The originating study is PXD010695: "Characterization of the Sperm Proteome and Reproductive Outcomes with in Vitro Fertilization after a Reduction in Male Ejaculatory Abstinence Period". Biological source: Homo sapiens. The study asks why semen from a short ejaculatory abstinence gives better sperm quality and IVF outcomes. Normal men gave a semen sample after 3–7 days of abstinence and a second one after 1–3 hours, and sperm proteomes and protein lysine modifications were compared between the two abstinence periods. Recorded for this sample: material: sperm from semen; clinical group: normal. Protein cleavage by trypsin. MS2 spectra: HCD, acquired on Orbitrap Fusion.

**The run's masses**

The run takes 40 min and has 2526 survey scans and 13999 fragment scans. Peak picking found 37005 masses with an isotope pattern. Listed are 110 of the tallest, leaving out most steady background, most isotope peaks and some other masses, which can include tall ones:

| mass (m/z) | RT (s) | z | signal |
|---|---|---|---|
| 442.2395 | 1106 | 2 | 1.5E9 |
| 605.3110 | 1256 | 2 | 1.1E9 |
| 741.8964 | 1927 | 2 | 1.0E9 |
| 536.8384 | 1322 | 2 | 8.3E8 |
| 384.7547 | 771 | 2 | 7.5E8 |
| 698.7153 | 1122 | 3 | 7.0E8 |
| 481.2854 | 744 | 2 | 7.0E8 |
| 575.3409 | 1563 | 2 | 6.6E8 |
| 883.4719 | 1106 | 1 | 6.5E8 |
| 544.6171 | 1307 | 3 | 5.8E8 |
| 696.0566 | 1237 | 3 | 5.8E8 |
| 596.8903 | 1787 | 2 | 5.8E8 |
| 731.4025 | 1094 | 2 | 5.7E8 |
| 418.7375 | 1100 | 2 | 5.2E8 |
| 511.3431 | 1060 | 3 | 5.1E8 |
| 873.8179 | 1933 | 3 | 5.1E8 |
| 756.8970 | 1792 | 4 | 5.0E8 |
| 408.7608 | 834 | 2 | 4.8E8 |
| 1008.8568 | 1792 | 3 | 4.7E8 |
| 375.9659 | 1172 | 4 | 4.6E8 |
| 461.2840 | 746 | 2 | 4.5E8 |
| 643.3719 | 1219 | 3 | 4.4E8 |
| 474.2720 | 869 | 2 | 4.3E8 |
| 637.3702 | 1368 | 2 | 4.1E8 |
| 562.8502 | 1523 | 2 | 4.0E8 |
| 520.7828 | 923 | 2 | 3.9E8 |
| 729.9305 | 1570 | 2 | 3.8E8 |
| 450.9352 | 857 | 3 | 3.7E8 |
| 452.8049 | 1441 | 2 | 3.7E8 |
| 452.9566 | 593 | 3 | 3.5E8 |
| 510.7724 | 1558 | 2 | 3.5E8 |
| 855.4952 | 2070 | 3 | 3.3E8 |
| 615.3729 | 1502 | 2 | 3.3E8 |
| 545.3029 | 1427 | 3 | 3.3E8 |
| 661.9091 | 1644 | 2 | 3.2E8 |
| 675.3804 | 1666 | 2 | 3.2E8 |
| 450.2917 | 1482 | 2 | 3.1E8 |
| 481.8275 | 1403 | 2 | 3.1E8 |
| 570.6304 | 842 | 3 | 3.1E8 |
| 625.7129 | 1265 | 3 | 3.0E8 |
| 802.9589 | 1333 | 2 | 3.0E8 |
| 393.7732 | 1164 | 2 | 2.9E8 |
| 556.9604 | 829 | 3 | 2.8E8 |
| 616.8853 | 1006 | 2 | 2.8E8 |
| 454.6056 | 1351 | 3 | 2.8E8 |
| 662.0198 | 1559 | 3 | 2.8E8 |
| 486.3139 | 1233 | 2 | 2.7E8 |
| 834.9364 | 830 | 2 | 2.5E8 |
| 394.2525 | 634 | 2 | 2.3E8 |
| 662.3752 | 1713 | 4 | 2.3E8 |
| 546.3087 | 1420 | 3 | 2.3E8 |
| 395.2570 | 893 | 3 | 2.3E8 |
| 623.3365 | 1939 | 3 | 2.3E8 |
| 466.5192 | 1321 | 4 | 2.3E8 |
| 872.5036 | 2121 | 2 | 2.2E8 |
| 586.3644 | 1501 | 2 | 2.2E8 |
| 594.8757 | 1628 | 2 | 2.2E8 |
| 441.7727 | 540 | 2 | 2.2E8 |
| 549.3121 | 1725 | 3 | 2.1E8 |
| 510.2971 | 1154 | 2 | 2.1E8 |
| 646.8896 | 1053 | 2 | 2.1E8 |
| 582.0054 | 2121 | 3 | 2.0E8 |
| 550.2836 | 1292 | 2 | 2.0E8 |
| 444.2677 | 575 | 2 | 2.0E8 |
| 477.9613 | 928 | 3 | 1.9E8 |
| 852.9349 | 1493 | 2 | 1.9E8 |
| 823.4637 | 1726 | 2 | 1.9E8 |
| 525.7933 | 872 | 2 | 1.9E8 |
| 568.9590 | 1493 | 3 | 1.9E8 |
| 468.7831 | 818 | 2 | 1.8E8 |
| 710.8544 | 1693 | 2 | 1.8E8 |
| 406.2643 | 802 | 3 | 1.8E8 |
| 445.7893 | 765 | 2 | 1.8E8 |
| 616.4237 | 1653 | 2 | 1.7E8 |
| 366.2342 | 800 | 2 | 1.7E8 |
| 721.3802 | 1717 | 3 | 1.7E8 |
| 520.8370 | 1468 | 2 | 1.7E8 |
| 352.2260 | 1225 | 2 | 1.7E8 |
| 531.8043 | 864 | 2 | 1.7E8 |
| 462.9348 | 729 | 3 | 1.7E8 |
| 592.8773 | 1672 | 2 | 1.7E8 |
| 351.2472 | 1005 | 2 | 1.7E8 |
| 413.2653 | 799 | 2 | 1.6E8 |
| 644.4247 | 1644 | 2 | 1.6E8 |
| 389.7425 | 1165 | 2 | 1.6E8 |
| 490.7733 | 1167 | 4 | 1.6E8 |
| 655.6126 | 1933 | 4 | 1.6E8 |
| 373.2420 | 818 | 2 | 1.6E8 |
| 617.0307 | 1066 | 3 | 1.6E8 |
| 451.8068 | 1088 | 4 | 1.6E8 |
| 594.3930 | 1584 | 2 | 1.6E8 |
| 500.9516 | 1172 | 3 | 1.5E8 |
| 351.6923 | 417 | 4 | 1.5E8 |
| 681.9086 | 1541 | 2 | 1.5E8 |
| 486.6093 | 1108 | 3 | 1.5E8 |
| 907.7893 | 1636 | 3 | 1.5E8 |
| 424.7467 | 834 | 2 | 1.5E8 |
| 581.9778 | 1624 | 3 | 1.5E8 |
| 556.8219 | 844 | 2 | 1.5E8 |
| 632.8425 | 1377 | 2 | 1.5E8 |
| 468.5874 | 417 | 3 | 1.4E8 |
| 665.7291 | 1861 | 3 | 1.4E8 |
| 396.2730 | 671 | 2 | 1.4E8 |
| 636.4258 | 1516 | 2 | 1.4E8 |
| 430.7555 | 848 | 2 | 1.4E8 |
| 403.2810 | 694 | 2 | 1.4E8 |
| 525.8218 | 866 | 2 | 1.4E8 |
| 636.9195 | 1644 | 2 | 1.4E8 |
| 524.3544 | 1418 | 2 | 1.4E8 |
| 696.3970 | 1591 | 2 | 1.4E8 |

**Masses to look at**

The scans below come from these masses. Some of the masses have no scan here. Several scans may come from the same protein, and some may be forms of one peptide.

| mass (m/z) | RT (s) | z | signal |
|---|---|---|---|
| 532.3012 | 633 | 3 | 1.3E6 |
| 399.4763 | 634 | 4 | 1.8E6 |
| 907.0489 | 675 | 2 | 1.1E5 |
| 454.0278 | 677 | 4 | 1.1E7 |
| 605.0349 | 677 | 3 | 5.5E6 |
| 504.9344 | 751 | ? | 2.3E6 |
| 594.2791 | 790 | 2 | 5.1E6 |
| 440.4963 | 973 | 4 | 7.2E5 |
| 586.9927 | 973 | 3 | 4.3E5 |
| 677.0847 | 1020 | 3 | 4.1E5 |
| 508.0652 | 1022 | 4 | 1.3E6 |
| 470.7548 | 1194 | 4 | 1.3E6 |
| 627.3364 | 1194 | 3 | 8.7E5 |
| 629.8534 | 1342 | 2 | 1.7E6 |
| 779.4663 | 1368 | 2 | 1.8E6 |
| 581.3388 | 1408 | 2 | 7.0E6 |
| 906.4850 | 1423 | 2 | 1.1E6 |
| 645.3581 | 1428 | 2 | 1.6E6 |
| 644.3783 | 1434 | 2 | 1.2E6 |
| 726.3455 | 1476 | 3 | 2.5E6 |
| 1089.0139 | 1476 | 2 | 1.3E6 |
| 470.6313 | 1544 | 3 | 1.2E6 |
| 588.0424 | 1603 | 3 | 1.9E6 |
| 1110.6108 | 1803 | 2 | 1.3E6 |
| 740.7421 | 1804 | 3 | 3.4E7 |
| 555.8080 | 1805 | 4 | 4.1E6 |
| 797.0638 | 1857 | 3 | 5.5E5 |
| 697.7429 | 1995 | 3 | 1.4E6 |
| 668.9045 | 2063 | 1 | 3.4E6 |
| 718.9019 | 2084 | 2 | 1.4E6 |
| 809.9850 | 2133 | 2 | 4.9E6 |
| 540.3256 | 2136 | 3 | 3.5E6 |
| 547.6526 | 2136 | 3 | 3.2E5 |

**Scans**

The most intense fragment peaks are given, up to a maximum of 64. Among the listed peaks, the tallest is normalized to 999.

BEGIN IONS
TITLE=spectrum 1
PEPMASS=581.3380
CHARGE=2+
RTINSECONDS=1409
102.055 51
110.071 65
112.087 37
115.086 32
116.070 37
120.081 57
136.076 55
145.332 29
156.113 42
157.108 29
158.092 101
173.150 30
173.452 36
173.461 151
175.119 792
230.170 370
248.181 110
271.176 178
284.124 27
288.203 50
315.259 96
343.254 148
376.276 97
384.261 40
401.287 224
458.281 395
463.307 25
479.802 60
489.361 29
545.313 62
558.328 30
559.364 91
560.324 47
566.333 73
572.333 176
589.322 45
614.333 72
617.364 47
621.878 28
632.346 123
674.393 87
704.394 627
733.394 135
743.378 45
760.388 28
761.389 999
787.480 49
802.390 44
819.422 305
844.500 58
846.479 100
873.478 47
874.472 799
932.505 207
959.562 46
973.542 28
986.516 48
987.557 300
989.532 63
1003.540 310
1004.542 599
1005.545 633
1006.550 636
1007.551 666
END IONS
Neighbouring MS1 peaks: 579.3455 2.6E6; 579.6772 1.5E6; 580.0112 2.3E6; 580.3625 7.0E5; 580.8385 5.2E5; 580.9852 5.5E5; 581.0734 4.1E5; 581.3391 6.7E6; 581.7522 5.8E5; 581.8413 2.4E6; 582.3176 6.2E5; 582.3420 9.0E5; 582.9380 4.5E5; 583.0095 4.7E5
Peaks accounted for: 102.055 (imm E) | 112.087 (imm R-NH3) | 157.108 (y1-H2O) | 158.092 (y1-NH3) | 175.119 (y1) | 230.170 (tag ion) | 271.176 (y2-NH3) | 288.203 (y2) | 315.259 (a1) | 343.254 (b1) | 384.261 (y3-NH3) | 401.287 (y3) | 458.281 (b2) | 545.313 (b3) | 572.333 (precursor-H2O^2) | 614.333 (b4-H2O) | 617.364 (y5) | 632.346 (b4) | 704.394 (y6) | 733.394 (a5) | 743.378 (b5-H2O) | 761.389 (b5) | 802.390 (y7-NH3) | 819.422 (y7) | 846.479 (a6) | 874.472 (b6) | 959.562 (a7) | 987.557 (b7)
Proposed sequence: [TMT6plex]-LDSSELLR (99%)

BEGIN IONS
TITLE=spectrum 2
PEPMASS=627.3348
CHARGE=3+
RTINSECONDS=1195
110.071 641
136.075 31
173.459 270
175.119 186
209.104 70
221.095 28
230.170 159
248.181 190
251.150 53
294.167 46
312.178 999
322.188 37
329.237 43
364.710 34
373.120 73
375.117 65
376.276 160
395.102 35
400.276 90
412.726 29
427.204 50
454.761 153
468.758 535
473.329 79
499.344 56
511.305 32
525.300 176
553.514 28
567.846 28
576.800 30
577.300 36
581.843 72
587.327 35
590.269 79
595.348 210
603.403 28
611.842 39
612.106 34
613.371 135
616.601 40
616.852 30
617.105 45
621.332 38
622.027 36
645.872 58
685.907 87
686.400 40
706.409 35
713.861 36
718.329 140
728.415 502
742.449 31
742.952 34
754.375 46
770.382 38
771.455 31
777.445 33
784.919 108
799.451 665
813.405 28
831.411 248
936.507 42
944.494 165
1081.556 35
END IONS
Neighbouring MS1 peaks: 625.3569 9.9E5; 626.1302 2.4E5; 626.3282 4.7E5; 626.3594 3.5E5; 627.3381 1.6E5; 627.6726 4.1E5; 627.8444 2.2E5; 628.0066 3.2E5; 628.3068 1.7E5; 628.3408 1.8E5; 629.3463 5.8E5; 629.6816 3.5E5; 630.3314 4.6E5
Peaks accounted for: 110.071 (imm H) | 136.075 (imm Y) | 175.119 (y1) | 209.104 (internal AH) | 230.170 (tag ion) | 251.150 (internal HL) | 294.167 (y2-H2O) | 312.178 (y2) | 322.188 (internal AHL) | 329.237 (b1) | 400.276 (b2) | 427.204 (y3) | 468.758 (b7^2) | 499.344 (b3) | 525.300 (b8^2) | 576.800 (y9^2) | 577.300 (y9^2 M+1) | 581.843 (b9^2) | 590.269 (y4) | 621.332 (precursor-H2O^3) | 645.872 (b10^2) | 718.329 (y5) | 728.415 (b5) | 771.455 (a6) | 784.919 (b12^2) | 799.451 (b6) | 831.411 (y6) | 936.507 (b7) | 944.494 (y7) | 1081.556 (y8)
Proposed sequence: [TMT6plex]-VAVNDAHLLQYN[Deamidated]HR (99%)

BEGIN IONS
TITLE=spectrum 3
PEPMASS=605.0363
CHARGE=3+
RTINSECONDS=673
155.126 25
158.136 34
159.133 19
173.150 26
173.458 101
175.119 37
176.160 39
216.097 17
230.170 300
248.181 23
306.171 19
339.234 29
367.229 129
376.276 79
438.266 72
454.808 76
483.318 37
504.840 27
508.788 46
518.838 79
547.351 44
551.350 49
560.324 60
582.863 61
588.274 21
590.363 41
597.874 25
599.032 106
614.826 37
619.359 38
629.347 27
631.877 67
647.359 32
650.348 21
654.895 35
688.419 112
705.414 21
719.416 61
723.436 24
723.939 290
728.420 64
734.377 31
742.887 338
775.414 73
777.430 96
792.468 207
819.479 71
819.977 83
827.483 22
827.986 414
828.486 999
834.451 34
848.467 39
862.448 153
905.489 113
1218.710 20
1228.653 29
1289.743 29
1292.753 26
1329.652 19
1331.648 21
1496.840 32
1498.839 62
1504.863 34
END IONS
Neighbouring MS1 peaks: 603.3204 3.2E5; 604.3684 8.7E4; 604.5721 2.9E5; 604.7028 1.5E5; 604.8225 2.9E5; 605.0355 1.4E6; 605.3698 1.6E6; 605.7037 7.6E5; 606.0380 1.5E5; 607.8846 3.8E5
Peaks accounted for: 230.170 (tag ion) | 339.234 (a1) | 367.229 (b1) | 376.276 (y1) | 438.266 (b2) | 454.808 (b4^2) | 483.318 (b5^2) | 518.838 (b6^2) | 547.351 (b7^2) | 551.350 (b3) | 597.874 (b8^2) | 599.032 (precursor-H2O^3) | 619.359 (y3) | 631.877 (y8^2) | 654.895 (b9^2) | 688.419 (y9^2) | 719.416 (b10^2) | 723.939 (y10^2) | 777.430 (y5) | 848.467 (y6) | 905.489 (y7)
Proposed sequence: [TMT6plex]-HALK[TMT6plex]GAGTNEK[TMT6plex] (99%)

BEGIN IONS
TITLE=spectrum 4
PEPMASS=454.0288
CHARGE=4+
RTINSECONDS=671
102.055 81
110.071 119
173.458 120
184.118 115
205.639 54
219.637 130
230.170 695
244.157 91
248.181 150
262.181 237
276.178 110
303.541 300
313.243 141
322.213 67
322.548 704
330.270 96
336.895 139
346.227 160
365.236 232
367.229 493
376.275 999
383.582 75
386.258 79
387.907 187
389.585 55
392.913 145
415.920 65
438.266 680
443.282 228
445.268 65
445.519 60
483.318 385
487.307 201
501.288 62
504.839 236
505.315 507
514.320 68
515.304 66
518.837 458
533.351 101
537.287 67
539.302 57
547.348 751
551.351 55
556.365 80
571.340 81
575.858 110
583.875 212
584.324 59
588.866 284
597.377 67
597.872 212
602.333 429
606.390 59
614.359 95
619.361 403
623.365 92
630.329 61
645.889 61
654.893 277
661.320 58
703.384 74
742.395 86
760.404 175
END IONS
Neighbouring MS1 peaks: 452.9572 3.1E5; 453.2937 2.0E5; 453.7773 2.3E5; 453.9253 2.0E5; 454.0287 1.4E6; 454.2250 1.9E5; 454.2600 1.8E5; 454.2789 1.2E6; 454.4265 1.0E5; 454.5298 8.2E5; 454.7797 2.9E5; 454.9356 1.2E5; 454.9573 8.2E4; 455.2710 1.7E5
The same neutral mass as scan 3, at another charge and at about the same time. Shared peaks include scan 3's b3, b5^2, b6^2, b7^2, b8^2, b9^2, y1 and y3.
Peaks accounted for: 102.055 (imm E) | 110.071 (imm H) | 184.118 (b1^2) | 219.637 (b2^2) | 230.170 (tag ion) | 244.157 (y2-H2O^2) | 276.178 (b3^2) | 303.541 (b4^3) | 322.548 (b5^3) | 346.227 (b6^3) | 365.236 (b7^3) | 367.229 (b1) | 376.275 (y1) | 438.266 (b2) | 483.318 (b5^2) | 487.307 (y2-H2O) | 505.315 (y2) | 518.837 (b6^2) | 547.348 (b7^2) | 551.351 (b3) | 588.866 (b8-H2O^2) | 597.872 (b8^2) | 602.333 (y3-NH3) | 619.361 (y3) | 623.365 (y8-NH3^2) | 645.889 (b9-H2O^2) | 654.893 (b9^2) | 703.384 (y4-NH3) | 760.404 (y5-NH3)
Proposed sequence: [TMT6plex]-HALK[TMT6plex]GAGTNEK[TMT6plex] (99%)

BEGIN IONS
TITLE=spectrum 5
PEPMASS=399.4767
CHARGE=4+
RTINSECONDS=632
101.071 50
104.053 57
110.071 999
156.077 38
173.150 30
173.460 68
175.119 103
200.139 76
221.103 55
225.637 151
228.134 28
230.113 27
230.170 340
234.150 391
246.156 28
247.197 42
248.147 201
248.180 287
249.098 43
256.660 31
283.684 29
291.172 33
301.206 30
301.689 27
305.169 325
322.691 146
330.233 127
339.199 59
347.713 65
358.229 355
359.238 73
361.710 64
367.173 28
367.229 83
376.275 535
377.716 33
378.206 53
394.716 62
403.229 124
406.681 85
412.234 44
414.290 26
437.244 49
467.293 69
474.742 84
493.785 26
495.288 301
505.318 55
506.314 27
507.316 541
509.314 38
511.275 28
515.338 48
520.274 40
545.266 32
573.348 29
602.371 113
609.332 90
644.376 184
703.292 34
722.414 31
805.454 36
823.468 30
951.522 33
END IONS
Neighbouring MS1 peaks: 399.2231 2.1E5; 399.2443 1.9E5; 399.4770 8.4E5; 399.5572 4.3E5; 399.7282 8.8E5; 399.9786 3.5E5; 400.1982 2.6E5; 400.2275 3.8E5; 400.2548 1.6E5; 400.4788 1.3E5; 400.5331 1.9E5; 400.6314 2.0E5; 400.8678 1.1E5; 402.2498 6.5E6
Peaks accounted for: 101.071 (imm Q) | 104.053 (imm M) | 110.071 (imm H) | 200.139 (internal NI-CO) | 228.134 (internal NI) | 230.113 (internal TQ) | 230.170 (tag ion) | 248.147 (b2^2) | 305.169 (b3^2) | 322.691 (y3^2) | 330.233 (a1) | 358.229 (b1) | 361.710 (b4^2) | 367.173 (internal TQH) | 376.275 (y1) | 378.206 (y4-NH3^2) | 403.229 (b5-H2O^2) | 412.234 (b5^2) | 437.244 (y5^2) | 467.293 (a2) | 493.785 (y6^2) | 495.288 (b2) | 507.316 (y2) | 609.332 (b3) | 644.376 (y3) | 722.414 (b4) | 805.454 (b5-H2O) | 823.468 (b5) | 951.522 (b6)
Proposed sequence: [TMT6plex]-QHNITQHMK[TMT6plex] (99%)

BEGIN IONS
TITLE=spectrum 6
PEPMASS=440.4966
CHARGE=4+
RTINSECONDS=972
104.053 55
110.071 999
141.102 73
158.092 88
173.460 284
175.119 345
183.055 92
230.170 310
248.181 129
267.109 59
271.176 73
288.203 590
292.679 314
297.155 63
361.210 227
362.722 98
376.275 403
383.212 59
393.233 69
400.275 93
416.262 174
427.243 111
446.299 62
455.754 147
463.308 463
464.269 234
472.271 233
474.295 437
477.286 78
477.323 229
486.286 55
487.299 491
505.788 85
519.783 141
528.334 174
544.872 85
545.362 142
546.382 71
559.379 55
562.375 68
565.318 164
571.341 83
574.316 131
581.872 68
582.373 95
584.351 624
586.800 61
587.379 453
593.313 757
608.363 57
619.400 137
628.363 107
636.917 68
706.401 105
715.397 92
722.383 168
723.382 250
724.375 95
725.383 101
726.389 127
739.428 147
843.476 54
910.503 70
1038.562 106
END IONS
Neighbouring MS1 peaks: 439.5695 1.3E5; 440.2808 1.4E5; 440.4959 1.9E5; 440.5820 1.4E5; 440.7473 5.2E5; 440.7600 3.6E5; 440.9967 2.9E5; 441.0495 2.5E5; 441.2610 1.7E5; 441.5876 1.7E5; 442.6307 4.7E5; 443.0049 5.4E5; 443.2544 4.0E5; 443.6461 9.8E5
Peaks accounted for: 104.053 (imm M) | 110.071 (imm H) | 158.092 (y1-NH3) | 175.119 (y1) | 230.170 (tag ion) | 267.109 (internal HE) | 271.176 (y2-NH3) | 288.203 (y2) | 292.679 (y5^2) | 297.155 (internal PAQ) | 361.210 (b1) | 362.722 (b4^2) | 416.262 (y3) | 427.243 (b5^2) | 446.299 (a2) | 455.754 (b6^2) | 474.295 (b2) | 487.299 (y4) | 519.783 (b7^2) | 559.379 (a3) | 584.351 (y5) | 586.800 (y10^2) | 587.379 (b3) | 910.503 (b6) | 1038.562 (b7)
Proposed sequence: [TMT6plex]-MLLHEGQHPAQLR (99%)

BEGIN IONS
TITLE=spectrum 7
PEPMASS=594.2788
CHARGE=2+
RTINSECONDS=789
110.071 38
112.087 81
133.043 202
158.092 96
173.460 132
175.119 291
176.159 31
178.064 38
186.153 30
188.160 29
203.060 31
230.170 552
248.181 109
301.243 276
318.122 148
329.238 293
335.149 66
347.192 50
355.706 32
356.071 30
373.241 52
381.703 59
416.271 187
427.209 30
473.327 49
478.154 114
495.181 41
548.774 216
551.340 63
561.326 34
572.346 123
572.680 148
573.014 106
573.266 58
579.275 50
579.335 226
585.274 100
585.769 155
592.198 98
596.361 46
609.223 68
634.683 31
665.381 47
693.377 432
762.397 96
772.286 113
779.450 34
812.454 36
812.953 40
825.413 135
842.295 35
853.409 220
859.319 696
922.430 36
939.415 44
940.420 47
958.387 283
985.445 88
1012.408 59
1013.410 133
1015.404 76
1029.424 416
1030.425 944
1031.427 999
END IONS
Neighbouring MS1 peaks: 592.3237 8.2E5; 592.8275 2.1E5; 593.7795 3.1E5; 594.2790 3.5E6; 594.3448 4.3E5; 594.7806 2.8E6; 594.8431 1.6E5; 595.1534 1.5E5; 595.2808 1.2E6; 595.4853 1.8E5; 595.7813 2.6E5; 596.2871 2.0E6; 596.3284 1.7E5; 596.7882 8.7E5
Peaks accounted for: 112.087 (imm R-NH3) | 133.043 (imm C(cam)) | 158.092 (y1-NH3) | 175.119 (y1) | 230.170 (tag ion) | 301.243 (a1) | 318.122 (y2-NH3) | 329.238 (b1) | 335.149 (y2) | 416.271 (b2) | 478.154 (y3-NH3) | 495.181 (y3) | 551.340 (a3) | 561.326 (b3-H2O) | 579.335 (b3) | 585.274 (precursor-H2O^2) | 585.769 (precursor-NH3^2) | 592.198 (y4-NH3) | 609.223 (y4) | 665.381 (a4) | 693.377 (b4) | 772.286 (y5) | 825.413 (a5) | 842.295 (y6-NH3) | 853.409 (b5) | 859.319 (y6)
Proposed sequence: [TMT6plex]-VSYNC[Carbamidomethyl]C[Carbamidomethyl]R (99%)

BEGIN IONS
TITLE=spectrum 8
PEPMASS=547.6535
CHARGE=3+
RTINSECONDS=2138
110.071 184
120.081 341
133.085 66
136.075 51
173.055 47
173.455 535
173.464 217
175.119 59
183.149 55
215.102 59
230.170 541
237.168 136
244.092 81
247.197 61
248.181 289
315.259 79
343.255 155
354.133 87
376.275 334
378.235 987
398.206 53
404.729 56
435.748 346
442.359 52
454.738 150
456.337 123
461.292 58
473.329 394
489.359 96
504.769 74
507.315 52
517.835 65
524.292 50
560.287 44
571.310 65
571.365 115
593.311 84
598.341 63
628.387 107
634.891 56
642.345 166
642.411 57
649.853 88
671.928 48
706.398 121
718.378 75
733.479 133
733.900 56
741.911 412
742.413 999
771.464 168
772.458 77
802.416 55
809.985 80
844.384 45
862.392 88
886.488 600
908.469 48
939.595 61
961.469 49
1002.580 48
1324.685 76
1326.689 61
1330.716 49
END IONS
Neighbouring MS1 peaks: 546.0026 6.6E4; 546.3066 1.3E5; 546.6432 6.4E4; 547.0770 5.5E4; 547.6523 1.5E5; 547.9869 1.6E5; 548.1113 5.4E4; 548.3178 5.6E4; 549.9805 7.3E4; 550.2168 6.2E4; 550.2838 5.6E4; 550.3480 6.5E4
Peaks accounted for: 120.081 (imm F) | 230.170 (tag ion) | 237.168 (y2^2) | 315.259 (a1) | 343.255 (b1) | 376.275 (y1) | 435.748 (y5^2) | 456.337 (b2) | 473.329 (y2) | 593.311 (y7^2) | 642.411 (b3) | 649.853 (y8^2) | 733.479 (y4) | 771.464 (b4) | 908.469 (b5)
Proposed sequence: [TMT6plex]-IIWEDIFPK[TMT6plex], carrying a sodium ion in place of a proton (+21.982 Da) at an undetermined site (90%)

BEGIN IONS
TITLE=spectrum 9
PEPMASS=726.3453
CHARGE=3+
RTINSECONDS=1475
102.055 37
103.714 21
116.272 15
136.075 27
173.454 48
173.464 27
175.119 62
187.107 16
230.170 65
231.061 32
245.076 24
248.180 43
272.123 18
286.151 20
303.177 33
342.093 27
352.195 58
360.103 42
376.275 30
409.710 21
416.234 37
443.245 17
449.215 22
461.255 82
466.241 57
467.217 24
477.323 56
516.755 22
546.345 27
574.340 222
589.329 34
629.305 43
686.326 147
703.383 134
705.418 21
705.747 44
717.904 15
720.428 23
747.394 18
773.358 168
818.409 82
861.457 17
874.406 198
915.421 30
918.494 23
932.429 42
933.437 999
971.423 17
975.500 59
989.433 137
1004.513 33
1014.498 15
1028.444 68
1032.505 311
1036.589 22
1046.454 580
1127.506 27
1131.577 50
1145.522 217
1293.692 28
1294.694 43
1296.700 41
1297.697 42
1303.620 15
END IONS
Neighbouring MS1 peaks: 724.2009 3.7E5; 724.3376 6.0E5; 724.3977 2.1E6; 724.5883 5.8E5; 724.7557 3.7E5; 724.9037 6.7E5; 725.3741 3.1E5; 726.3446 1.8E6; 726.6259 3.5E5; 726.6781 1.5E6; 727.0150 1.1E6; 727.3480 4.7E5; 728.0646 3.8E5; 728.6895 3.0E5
Peaks accounted for: 102.055 (imm E) | 136.075 (imm Y) | 175.119 (y1) | 230.170 (tag ion) | 231.061 (internal DD) | 245.076 (internal ED) | 272.123 (internal VGD) | 286.151 (y2-NH3) | 303.177 (y2) | 342.093 (internal EDD-H2O) | 360.103 (internal EDD) | 443.245 (b3-H2O) | 449.215 (y3-NH3) | 461.255 (b3) | 466.241 (y3) | 546.345 (a4) | 574.340 (b4) | 629.305 (y4) | 686.326 (y5) | 703.383 (b5) | 773.358 (y6) | 818.409 (b6) | 874.406 (y7) | 915.421 (b7-H2O) | 933.437 (b7) | 971.423 (y8-H2O) | 989.433 (y8) | 1004.513 (a8) | 1014.498 (b8-H2O) | 1028.444 (y9-H2O) | 1032.505 (b8) | 1046.454 (y9) | 1127.506 (y10-H2O) | 1131.577 (b9) | 1145.522 (y10) | 1303.620 (b11)
Proposed sequence: [TMT6plex]-GSSLEDDVVGDTSGYYQR (99%)

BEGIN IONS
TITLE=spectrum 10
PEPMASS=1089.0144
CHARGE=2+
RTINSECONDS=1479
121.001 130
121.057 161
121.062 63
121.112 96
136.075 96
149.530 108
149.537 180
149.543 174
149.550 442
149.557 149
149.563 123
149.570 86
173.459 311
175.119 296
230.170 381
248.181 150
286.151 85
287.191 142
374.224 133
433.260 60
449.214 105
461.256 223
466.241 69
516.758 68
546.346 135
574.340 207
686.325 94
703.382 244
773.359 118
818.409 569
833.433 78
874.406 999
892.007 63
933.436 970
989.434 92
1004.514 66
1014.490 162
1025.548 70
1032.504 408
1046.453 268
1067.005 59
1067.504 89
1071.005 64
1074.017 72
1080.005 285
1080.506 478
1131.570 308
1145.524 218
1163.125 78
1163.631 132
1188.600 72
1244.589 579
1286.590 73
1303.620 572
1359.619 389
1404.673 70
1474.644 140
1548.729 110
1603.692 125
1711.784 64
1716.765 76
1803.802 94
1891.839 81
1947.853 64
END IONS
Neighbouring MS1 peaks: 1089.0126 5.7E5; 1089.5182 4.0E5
Same neutral mass as scan 9, at another charge and at about the same time. Shared peaks include that scan's y1, y3, y5, y6, y7, y8, y9 and y10.
Peaks accounted for: 136.075 (imm Y) | 175.119 (y1) | 230.170 (tag ion) | 286.151 (y2-NH3) | 287.191 (b1) | 374.224 (b2) | 433.260 (a3) | 449.214 (y3-NH3) | 461.256 (b3) | 466.241 (y3) | 546.346 (a4) | 574.340 (b4) | 686.325 (y5) | 703.382 (b5) | 773.359 (y6) | 818.409 (b6) | 874.406 (y7) | 933.436 (b7) | 989.434 (y8) | 1004.514 (a8) | 1014.490 (b8-H2O) | 1032.504 (b8) | 1046.453 (y9) | 1080.005 (precursor-H2O^2) | 1080.506 (precursor-NH3^2) | 1131.570 (b9) | 1145.524 (y10) | 1188.600 (b10) | 1244.589 (y11) | 1303.620 (b11) | 1359.619 (y12) | 1404.673 (b12) | 1474.644 (y13) | 1548.729 (b14) | 1603.692 (y14) | 1711.784 (b15) | 1716.765 (y15) | 1803.802 (y16)
Proposed sequence: [TMT6plex]-GSSLEDDVVGDTSGYYQR (99%)

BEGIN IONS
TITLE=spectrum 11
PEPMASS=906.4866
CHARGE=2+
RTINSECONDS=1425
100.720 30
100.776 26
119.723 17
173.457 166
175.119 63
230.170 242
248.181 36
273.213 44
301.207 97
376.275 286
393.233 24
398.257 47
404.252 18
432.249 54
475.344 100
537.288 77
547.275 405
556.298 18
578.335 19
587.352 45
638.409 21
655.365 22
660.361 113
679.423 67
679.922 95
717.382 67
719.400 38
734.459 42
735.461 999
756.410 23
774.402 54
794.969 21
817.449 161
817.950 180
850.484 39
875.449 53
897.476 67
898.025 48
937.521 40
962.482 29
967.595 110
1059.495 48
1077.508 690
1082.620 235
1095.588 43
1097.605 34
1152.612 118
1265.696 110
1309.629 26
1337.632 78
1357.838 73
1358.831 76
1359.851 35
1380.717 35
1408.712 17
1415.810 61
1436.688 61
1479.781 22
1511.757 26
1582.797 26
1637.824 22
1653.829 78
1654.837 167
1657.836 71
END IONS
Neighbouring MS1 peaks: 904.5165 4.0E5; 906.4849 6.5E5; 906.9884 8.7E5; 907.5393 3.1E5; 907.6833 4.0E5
Peaks accounted for: 230.170 (tag ion) | 273.213 (a1) | 301.207 (b1) | 376.275 (y1) | 404.252 (a2) | 432.249 (b2) | 475.344 (y2) | 547.275 (b3) | 638.409 (y3) | 660.361 (b4) | 717.382 (b5) | 735.461 (y4) | 774.402 (b6) | 850.484 (y5) | 875.449 (b7) | 897.476 (precursor-H2O^2) | 937.521 (y6) | 962.482 (b8) | 1059.495 (b9-H2O) | 1077.508 (b9) | 1095.588 (y8) | 1152.612 (y9) | 1265.696 (y10) | 1309.629 (a11) | 1337.632 (b11) | 1380.717 (y11) | 1436.688 (b12) | 1511.757 (y12)
Proposed sequence: [TMT6plex]-AMDIGGTSDPYVK[TMT6plex] (99%)

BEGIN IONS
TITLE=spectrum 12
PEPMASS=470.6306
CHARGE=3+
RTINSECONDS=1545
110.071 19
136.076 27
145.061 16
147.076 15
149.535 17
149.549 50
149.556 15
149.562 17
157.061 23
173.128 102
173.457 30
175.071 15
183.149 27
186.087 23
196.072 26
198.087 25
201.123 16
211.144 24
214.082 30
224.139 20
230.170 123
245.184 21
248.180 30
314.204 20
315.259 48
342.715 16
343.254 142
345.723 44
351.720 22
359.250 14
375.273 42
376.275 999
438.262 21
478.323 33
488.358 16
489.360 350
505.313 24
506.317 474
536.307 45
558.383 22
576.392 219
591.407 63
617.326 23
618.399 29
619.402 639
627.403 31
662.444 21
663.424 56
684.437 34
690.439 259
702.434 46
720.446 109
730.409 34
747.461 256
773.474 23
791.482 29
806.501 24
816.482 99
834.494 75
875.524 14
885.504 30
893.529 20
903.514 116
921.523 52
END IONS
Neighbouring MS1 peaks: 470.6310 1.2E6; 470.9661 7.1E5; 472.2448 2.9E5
Peaks accounted for: 136.076 (imm Y) | 145.061 (internal GS) | 147.076 (internal SS-CO) | 157.061 (internal SS-H2O) | 173.128 (internal SI-CO) | 175.071 (internal SS) | 201.123 (internal SI) | 230.170 (tag ion) | 245.184 (y2^2) | 315.259 (a1) | 343.254 (b1) | 351.720 (y5-H2O^2) | 359.250 (y1-NH3) | 376.275 (y1) | 478.323 (a2) | 489.360 (y2) | 506.317 (b2) | 558.383 (y3-H2O) | 576.392 (y3) | 591.407 (a3) | 619.402 (b3) | 662.444 (a4) | 663.424 (y4) | 690.439 (b4) | 702.434 (y5-H2O) | 720.446 (y5) | 747.461 (b5) | 773.474 (y6-H2O) | 791.482 (y6) | 806.501 (a6) | 816.482 (b6-H2O) | 834.494 (b6) | 893.529 (a7) | 903.514 (b7-H2O) | 921.523 (b7)
Proposed sequence: [TMT6plex]-IYLAGSSIK[TMT6plex] (99%)

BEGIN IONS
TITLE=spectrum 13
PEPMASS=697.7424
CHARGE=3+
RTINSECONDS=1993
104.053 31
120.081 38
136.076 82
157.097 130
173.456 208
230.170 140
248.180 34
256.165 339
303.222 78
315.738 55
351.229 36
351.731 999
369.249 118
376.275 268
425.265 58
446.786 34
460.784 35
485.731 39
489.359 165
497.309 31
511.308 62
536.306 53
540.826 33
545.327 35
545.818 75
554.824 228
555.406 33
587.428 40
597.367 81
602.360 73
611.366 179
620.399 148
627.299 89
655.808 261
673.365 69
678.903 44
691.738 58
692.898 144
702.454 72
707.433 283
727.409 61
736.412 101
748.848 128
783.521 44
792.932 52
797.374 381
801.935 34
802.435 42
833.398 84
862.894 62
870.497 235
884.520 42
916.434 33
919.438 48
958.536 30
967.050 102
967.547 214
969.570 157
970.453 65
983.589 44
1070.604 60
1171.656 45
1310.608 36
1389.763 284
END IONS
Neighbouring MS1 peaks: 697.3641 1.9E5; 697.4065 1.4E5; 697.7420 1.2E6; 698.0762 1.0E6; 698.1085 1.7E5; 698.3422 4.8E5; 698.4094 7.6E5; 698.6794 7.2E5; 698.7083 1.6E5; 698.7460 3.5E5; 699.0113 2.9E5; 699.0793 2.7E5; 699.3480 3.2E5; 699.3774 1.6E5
Peaks accounted for: 104.053 (imm M) | 120.081 (imm F) | 136.076 (imm Y) | 230.170 (tag ion) | 351.731 (b2^2) | 376.275 (y1) | 425.265 (b3^2) | 460.784 (b4^2) | 489.359 (y2) | 511.308 (b5^2) | 545.818 (b6-H2O^2) | 554.824 (b6^2) | 587.428 (b1) | 602.360 (b7-H2O^2) | 611.366 (b7^2) | 620.399 (y3) | 691.738 (precursor-H2O^3) | 692.898 (b8^2) | 702.454 (b2) | 707.433 (y4) | 727.409 (b9-H2O^2) | 736.412 (b9^2) | 792.932 (b10-H2O^2) | 801.935 (b10^2) | 802.435 (b10^2 M+1) | 870.497 (y5) | 1070.604 (y7) | 1171.656 (y8) | 1389.763 (y10)
Proposed sequence: [TMT6plex]-K[TMT6plex]N[Deamidated]FATSLYSMIK[TMT6plex] (99%)

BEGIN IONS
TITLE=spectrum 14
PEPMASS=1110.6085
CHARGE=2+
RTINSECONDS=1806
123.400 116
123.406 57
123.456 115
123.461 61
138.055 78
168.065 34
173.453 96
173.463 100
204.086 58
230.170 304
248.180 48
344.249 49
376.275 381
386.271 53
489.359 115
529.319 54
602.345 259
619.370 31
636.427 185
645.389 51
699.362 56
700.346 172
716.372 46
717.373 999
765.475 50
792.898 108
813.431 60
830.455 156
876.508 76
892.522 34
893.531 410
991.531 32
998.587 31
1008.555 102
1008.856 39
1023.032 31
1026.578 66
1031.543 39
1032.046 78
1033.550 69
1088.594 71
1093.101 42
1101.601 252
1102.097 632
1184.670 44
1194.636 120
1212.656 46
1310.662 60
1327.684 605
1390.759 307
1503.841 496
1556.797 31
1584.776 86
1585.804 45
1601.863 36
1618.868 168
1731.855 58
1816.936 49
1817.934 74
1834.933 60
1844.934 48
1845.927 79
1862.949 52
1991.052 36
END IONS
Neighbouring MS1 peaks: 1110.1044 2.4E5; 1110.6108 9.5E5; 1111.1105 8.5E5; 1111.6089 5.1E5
Peaks accounted for: 230.170 (tag ion) | 376.275 (y1) | 386.271 (b1) | 489.359 (y2) | 602.345 (b3) | 636.427 (y3) | 699.362 (b4-H2O) | 700.346 (b4-NH3) | 717.373 (b4) | 765.475 (y4) | 792.898 (b11^2) | 813.431 (b5-NH3) | 830.455 (b5) | 876.508 (y5-NH3) | 893.531 (y5) | 991.531 (y6-NH3) | 998.587 (a7) | 1008.555 (y6) | 1026.578 (b7) | 1101.601 (precursor-H2O^2) | 1102.097 (precursor-NH3^2) | 1194.636 (y7) | 1212.656 (b8) | 1310.662 (b9-NH3) | 1327.684 (b9) | 1390.759 (y9) | 1503.841 (y10) | 1556.797 (a11) | 1584.776 (b11) | 1618.868 (y11) | 1731.855 (b12) | 1816.936 (y13-H2O) | 1817.934 (y13-H2O M+1) | 1834.933 (y13) | 1844.934 (b13) | 1845.927 (b13 M+1)
Proposed sequence: [TMT6plex]-RTDDIPVWDQEFLK[TMT6plex] (99%)

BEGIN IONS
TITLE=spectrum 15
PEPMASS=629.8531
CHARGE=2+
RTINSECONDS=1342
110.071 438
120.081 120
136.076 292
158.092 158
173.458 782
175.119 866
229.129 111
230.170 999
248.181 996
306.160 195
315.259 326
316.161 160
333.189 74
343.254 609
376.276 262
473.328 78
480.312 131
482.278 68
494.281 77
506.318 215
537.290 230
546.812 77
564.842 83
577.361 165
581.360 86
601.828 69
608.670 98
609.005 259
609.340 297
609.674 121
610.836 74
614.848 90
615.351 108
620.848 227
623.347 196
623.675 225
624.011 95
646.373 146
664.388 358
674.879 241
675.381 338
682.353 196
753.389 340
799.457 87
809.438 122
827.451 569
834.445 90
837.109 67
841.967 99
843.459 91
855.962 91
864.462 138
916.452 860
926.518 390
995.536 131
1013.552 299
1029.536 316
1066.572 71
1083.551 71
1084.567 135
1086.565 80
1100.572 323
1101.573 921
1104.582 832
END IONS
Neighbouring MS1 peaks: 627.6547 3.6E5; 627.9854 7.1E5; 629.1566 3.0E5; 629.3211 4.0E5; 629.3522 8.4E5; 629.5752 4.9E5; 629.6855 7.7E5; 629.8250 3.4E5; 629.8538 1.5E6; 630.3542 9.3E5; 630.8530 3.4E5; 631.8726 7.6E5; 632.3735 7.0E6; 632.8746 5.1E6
Peaks accounted for: 136.076 (imm Y) | 158.092 (y1-NH3) | 175.119 (y1) | 229.129 (y2-NH3) | 230.170 (tag ion) | 315.259 (a1) | 316.161 (y3-NH3) | 333.189 (y3) | 343.254 (b1) | 506.318 (b2) | 577.361 (b3) | 620.848 (precursor-H2O^2) | 646.373 (b4-H2O) | 664.388 (b4) | 682.353 (y6) | 753.389 (y7) | 799.457 (a5) | 809.438 (b5-H2O) | 827.451 (b5) | 916.452 (y8) | 926.518 (b6) | 995.536 (b7-H2O) | 1013.552 (b7) | 1066.572 (b8-H2O)
Proposed sequence: [TMT6plex]-LYASYVSAR (99%)

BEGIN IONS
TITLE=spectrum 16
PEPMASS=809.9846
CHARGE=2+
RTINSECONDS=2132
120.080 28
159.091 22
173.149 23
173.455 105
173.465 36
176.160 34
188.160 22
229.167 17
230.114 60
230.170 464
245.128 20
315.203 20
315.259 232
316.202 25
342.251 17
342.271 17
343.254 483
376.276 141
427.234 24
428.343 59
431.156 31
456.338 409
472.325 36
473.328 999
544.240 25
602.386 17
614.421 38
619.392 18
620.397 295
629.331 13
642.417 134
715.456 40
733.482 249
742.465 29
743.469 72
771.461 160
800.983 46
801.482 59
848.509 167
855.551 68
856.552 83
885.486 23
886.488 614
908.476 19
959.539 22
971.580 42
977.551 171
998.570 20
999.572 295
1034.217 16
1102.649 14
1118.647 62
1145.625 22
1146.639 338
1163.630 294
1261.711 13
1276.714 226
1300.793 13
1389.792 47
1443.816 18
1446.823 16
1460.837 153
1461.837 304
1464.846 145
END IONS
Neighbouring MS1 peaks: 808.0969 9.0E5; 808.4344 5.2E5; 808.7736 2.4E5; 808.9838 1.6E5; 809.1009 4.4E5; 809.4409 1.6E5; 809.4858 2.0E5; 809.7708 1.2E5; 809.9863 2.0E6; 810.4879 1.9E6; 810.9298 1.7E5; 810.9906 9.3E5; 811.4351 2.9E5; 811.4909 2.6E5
Against scan 8, the neutral mass is about 21.98 Da lighter. The peaks in common include that scan's b1, b2, b3, b4, y1, y2 and y4. Moved by the same mass: that scan's b5 to 886.488.
Peaks accounted for: 120.080 (imm F) | 159.091 (imm W) | 230.170 (tag ion) | 245.128 (internal FP) | 315.259 (a1) | 343.254 (b1) | 376.276 (y1) | 428.343 (a2) | 431.156 (internal WED) | 456.338 (b2) | 473.328 (y2) | 544.240 (internal IWED) | 602.386 (y3-H2O) | 614.421 (a3) | 620.397 (y3) | 642.417 (b3) | 733.482 (y4) | 743.469 (a4) | 771.461 (b4) | 800.983 (precursor-H2O^2) | 801.482 (precursor-H2O^2 M+1) | 848.509 (y5) | 886.488 (b5) | 959.539 (y6-H2O) | 971.580 (a6) | 977.551 (y6) | 999.572 (b6) | 1118.647 (a7) | 1145.625 (y7-H2O) | 1146.639 (b7) | 1163.630 (y7) | 1276.714 (y8)
Proposed sequence: [TMT6plex]-IIWEDIFPK[TMT6plex] (99%)

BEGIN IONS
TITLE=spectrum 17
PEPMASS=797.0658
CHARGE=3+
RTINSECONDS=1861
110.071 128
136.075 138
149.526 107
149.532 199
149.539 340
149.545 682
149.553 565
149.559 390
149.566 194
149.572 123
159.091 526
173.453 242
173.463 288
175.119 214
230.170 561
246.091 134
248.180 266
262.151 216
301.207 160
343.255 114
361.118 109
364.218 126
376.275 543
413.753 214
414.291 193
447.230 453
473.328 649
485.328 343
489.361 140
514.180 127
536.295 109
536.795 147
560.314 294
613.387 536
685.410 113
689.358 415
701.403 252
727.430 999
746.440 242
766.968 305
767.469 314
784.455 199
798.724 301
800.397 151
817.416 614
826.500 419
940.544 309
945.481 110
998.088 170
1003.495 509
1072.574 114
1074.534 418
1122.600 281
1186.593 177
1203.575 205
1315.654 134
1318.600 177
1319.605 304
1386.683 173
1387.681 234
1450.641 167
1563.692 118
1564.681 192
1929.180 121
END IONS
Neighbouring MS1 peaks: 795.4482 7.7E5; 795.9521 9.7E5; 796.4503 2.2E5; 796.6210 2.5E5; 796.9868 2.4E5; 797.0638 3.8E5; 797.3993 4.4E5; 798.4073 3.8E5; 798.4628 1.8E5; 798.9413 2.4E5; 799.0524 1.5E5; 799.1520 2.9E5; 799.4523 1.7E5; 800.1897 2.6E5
Peaks accounted for: 159.091 (imm W) | 175.119 (y1) | 230.170 (tag ion) | 246.091 (internal NM) | 262.151 (y2) | 301.207 (b1) | 361.118 (internal NMD) | 414.291 (b2) | 447.230 (y4) | 485.328 (b3) | 560.314 (y5) | 613.387 (b4) | 689.358 (y6) | 727.430 (b5) | 800.397 (y7-NH3) | 817.416 (y7) | 826.500 (b6) | 940.544 (b7) | 1003.495 (y8) | 1074.534 (y9) | 1203.575 (y10) | 1315.654 (b10) | 1318.600 (y11) | 1386.683 (b11) | 1387.681 (b11 M+1) | 1563.692 (y13)
Proposed sequence: [TMT6plex]-ALAQNVNMDEAWQELGQSR (99%)

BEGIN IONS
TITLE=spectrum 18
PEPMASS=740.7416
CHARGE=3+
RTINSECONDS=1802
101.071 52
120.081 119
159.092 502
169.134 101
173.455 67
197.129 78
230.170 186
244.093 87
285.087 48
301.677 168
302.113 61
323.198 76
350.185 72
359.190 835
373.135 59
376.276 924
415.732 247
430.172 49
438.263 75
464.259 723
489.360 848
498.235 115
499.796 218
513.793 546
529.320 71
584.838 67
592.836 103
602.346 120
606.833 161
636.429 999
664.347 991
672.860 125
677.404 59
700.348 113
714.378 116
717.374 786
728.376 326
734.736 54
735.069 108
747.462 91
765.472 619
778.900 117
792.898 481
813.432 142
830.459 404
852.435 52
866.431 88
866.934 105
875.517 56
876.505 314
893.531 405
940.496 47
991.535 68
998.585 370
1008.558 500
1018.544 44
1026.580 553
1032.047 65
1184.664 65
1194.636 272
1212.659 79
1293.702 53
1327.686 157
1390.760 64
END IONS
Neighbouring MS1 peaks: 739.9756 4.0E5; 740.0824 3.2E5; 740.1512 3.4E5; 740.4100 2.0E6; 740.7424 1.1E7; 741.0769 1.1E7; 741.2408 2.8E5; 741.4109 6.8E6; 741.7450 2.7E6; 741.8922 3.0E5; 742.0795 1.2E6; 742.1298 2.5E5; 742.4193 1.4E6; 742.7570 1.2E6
Same neutral mass as scan 14, at another charge and at about the same time. Shared peaks include scan 14's y1, y2, y3, y4, y5, y6, y7 and y9.
Peaks accounted for: 101.071 (imm Q) | 120.081 (imm F) | 159.092 (imm W) | 169.134 (internal PV-CO) | 197.129 (internal PV) | 230.170 (tag ion) | 244.093 (internal DQ) | 301.677 (b3^2) | 302.113 (internal WD) | 350.185 (b4-H2O^2) | 359.190 (b4^2) | 373.135 (internal DQE) | 376.276 (y1) | 415.732 (b5^2) | 430.172 (internal WDQ) | 438.263 (y5-H2O^2) | 464.259 (b6^2) | 489.360 (y2) | 498.235 (internal PVWD) | 513.793 (b7^2) | 602.346 (b3) | 606.833 (b8^2) | 636.429 (y3) | 664.347 (b9^2) | 700.348 (b4-NH3) | 717.374 (b4) | 728.376 (b10^2) | 734.736 (precursor-H2O^3) | 735.069 (precursor-NH3^3) | 747.462 (y4-H2O) | 765.472 (y4) | 792.898 (b11^2) | 813.432 (b5-NH3) | 830.459 (b5) | 866.431 (b12^2) | 866.934 (b12^2 M+1) | 875.517 (y5-H2O) | 876.505 (y5-NH3) | 893.531 (y5) | 991.535 (y6-NH3) | 998.585 (a7) | 1008.558 (y6) | 1026.580 (b7) | 1184.664 (a8) | 1194.636 (y7) | 1212.659 (b8) | 1293.702 (y8) | 1327.686 (b9) | 1390.760 (y9)
Proposed sequence: [TMT6plex]-RTDDIPVWDQEFLK[TMT6plex] (99%)

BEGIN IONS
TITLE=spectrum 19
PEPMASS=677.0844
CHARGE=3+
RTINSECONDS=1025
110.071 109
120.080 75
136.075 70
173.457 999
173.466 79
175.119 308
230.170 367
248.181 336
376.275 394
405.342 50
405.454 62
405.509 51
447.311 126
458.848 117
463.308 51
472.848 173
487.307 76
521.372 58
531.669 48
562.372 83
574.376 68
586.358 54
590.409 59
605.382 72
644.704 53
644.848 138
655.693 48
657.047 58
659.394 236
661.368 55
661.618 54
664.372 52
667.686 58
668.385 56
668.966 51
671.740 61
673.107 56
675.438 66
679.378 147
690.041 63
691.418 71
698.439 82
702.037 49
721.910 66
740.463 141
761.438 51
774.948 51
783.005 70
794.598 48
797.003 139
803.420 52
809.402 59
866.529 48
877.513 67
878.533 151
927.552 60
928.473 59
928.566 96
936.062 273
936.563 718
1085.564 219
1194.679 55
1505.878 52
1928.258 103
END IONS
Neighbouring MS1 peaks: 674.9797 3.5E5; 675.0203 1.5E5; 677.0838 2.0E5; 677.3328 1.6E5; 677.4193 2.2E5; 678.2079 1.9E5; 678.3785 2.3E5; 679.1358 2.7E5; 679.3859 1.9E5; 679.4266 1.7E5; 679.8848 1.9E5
Peaks accounted for: 136.075 (imm Y) | 175.119 (y1) | 230.170 (tag ion) | 472.848 (b2^2) | 521.372 (b3^2) | 661.368 (y5-H2O) | 679.378 (y5) | 721.910 (y10^2) | 740.463 (b7^2) | 797.003 (b8^2) | 878.533 (b9^2) | 1085.564 (y9)
Proposed sequence: [TMT6plex]-K[TMT6plex]K[TMT6plex]PPPDEIYVR (99%)

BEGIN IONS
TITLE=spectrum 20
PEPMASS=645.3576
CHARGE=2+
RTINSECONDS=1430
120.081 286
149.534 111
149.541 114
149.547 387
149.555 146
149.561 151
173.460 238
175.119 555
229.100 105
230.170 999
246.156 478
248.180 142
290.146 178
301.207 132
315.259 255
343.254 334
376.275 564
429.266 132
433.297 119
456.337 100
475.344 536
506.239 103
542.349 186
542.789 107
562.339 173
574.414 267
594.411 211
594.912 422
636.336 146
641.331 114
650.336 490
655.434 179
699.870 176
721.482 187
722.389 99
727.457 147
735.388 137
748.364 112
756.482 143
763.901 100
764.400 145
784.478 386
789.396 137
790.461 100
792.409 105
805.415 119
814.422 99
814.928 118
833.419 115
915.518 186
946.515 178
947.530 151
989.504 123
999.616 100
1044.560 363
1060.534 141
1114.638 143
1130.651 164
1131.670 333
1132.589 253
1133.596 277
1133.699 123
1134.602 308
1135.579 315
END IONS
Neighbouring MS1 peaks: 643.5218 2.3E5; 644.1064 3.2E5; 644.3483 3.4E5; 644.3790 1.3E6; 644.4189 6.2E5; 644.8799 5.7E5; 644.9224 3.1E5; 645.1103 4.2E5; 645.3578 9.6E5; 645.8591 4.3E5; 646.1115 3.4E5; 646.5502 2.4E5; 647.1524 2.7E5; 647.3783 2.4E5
Peaks accounted for: 175.119 (y1) | 230.170 (tag ion) | 246.156 (y2) | 301.207 (b1) | 429.266 (b2) | 506.239 (y4) | 542.349 (b3) | 655.434 (b4) | 748.364 (y6) | 756.482 (a5) | 784.478 (b5) | 915.518 (b6) | 989.504 (y8) | 1044.560 (b7)
Proposed sequence: [TMT6plex]-AQLLEMEAR (99%)

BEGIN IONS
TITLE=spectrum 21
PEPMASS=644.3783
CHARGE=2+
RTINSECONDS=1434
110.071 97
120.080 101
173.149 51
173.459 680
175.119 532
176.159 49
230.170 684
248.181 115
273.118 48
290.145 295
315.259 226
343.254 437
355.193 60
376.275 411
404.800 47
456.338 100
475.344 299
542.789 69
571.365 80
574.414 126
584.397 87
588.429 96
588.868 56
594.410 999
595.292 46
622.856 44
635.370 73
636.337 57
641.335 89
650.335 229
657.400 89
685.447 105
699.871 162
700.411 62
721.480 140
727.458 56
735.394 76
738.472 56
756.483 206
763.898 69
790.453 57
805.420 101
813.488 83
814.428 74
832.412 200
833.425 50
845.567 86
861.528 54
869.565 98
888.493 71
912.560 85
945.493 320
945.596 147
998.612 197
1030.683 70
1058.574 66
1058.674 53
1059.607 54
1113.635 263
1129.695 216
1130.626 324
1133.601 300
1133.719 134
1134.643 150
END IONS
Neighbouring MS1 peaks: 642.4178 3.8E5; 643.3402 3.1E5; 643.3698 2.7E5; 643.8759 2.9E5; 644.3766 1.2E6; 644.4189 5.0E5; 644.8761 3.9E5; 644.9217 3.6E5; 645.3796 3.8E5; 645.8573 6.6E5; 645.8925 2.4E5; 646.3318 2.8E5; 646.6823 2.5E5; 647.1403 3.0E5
Peaks accounted for: 175.119 (y1) | 230.170 (tag ion) | 273.118 (y2-NH3) | 290.145 (y2) | 315.259 (a1) | 343.254 (b1) | 456.338 (b2) | 584.397 (b4) | 635.370 (precursor-H2O^2) | 685.447 (b5) | 738.472 (b6-H2O) | 756.483 (b6) | 832.412 (y8) | 869.565 (b7) | 945.493 (y9) | 998.612 (b8) | 1113.635 (b9)
Proposed sequence: [TMT6plex]-LLGATAIEDR (99%)

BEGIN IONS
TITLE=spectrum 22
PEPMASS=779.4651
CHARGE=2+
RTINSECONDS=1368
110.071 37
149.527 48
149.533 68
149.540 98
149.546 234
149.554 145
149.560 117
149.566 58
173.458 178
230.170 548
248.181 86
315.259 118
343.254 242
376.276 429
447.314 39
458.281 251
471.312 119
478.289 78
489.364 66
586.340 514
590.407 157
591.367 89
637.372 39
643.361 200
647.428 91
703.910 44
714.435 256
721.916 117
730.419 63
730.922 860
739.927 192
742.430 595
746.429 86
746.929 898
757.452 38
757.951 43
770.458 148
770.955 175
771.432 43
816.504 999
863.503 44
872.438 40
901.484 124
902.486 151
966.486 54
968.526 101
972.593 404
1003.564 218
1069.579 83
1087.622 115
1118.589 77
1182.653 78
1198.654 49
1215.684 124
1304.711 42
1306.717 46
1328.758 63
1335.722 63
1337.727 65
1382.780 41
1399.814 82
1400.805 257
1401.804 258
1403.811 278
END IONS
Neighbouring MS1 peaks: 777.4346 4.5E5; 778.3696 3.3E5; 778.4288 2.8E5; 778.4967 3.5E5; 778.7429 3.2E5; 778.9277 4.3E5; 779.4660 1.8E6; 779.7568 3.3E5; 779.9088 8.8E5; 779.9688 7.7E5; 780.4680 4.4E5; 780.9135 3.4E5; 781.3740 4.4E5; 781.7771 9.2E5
Peaks accounted for: 230.170 (tag ion) | 315.259 (a1) | 343.254 (b1) | 376.276 (y1) | 471.312 (b2) | 478.289 (y7-NH3^2) | 489.364 (y2) | 586.340 (b3) | 590.407 (y3) | 643.361 (b4) | 714.435 (a5) | 742.430 (b5) | 770.458 (precursor-H2O^2) | 770.955 (precursor-NH3^2) | 816.504 (y5) | 968.526 (b7) | 972.593 (y7) | 1069.579 (b8) | 1087.622 (y8) | 1182.653 (b9) | 1198.654 (y9-NH3) | 1215.684 (y9)
Proposed sequence: [TMT6plex]-LQDGVPETIK[TMT6plex] (99%)

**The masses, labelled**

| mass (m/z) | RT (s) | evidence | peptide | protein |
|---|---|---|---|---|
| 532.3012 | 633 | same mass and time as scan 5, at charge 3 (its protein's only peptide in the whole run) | [TMT6plex]-QHNITQHMK[TMT6plex] | IFT46 (rests on one peptide) |
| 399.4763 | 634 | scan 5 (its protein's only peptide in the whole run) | [TMT6plex]-QHNITQHMK[TMT6plex] | IFT46 (rests on one peptide) |
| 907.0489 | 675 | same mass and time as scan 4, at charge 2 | [TMT6plex]-HALK[TMT6plex]GAGTNEK[TMT6plex] | ANXA5 |
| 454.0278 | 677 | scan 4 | [TMT6plex]-HALK[TMT6plex]GAGTNEK[TMT6plex] | ANXA5 |
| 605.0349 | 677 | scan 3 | [TMT6plex]-HALK[TMT6plex]GAGTNEK[TMT6plex] | ANXA5 |
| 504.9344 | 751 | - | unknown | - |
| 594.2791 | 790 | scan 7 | [TMT6plex]-VSYNC[Carbamidomethyl]C[Carbamidomethyl]R | ARRDC5 |
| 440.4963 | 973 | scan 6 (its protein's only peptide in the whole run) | [TMT6plex]-MLLHEGQHPAQLR | PYCR3 (rests on one peptide) |
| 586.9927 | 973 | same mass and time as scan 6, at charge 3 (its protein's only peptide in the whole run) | [TMT6plex]-MLLHEGQHPAQLR | PYCR3 (rests on one peptide) |
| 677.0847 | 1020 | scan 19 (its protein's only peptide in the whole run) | [TMT6plex]-K[TMT6plex]K[TMT6plex]PPPDEIYVR | GSTA4 (rests on one peptide) |
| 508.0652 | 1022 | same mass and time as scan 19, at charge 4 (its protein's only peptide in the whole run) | [TMT6plex]-K[TMT6plex]K[TMT6plex]PPPDEIYVR | GSTA4 (rests on one peptide) |
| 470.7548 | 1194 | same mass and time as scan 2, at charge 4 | [TMT6plex]-VAVNDAHLLQYN[Deamidated]HR | LGALS3 |
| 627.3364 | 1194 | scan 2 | [TMT6plex]-VAVNDAHLLQYN[Deamidated]HR | LGALS3 |
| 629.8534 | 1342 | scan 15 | [TMT6plex]-LYASYVSAR | CCDC166 |
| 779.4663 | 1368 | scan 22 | [TMT6plex]-LQDGVPETIK[TMT6plex] | ATP8B3 |
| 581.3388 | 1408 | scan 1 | [TMT6plex]-LDSSELLR | ARRDC5 |
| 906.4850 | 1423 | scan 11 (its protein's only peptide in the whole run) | [TMT6plex]-AMDIGGTSDPYVK[TMT6plex] | SYT7 (rests on one peptide) |
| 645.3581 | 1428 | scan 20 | [TMT6plex]-AQLLEMEAR | CCDC166 |
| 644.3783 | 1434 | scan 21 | [TMT6plex]-LLGATAIEDR | ATP8B3 (or a close relative) |
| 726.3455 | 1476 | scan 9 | [TMT6plex]-GSSLEDDVVGDTSGYYQR | ANXA5 |
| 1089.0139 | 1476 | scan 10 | [TMT6plex]-GSSLEDDVVGDTSGYYQR | ANXA5 |
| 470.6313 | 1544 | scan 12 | [TMT6plex]-IYLAGSSIK[TMT6plex] | ARRDC5 |
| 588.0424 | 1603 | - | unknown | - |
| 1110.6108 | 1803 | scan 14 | [TMT6plex]-RTDDIPVWDQEFLK[TMT6plex] | SKP1 |
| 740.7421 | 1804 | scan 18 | [TMT6plex]-RTDDIPVWDQEFLK[TMT6plex] | SKP1 |
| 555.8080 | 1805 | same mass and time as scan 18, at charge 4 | [TMT6plex]-RTDDIPVWDQEFLK[TMT6plex] | SKP1 |
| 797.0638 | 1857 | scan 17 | [TMT6plex]-ALAQNVNMDEAWQELGQSR | ATP8B3 |
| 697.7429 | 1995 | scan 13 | [TMT6plex]-K[TMT6plex]N[Deamidated]FATSLYSMIK[TMT6plex] | ANXA5 |
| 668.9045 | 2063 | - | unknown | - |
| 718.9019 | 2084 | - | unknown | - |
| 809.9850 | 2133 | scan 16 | [TMT6plex]-IIWEDIFPK[TMT6plex] | AGL |
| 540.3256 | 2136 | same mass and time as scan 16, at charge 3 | [TMT6plex]-IIWEDIFPK[TMT6plex] | AGL |
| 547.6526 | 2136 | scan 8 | [TMT6plex]-IIWEDIFPK[TMT6plex] + a sodium ion in place of a proton (+21.982 Da) (site open) | AGL |

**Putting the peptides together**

- Scans 1, 7 and 12: 3 peptides of Arrestin domain-containing protein 5 (ARRDC5, A6NEK1). These scans cover residues 30-38, 178-184 and 245-252 of its 342 residues.
- Scans 3, 4, 9, 10 and 13: 3 peptides of Annexin A5 (ANXA5, P08758). These scans cover residues 98-108, 134-151 and 290-301 of its 320 residues.
- Scans 15 and 20: 2 peptides of Coiled-coil domain-containing protein 166 (CCDC166, P0CW27). These scans cover residues 75-83 and 125-133 of its 439 residues.
- Scans 17, 21 and 22: 3 peptides of Phospholipid-transporting ATPase IK (ATP8B3, O60423). These scans cover residues 731-750 and 839-857 of its 1300 residues. 1 of the peptides could also come from a close relative.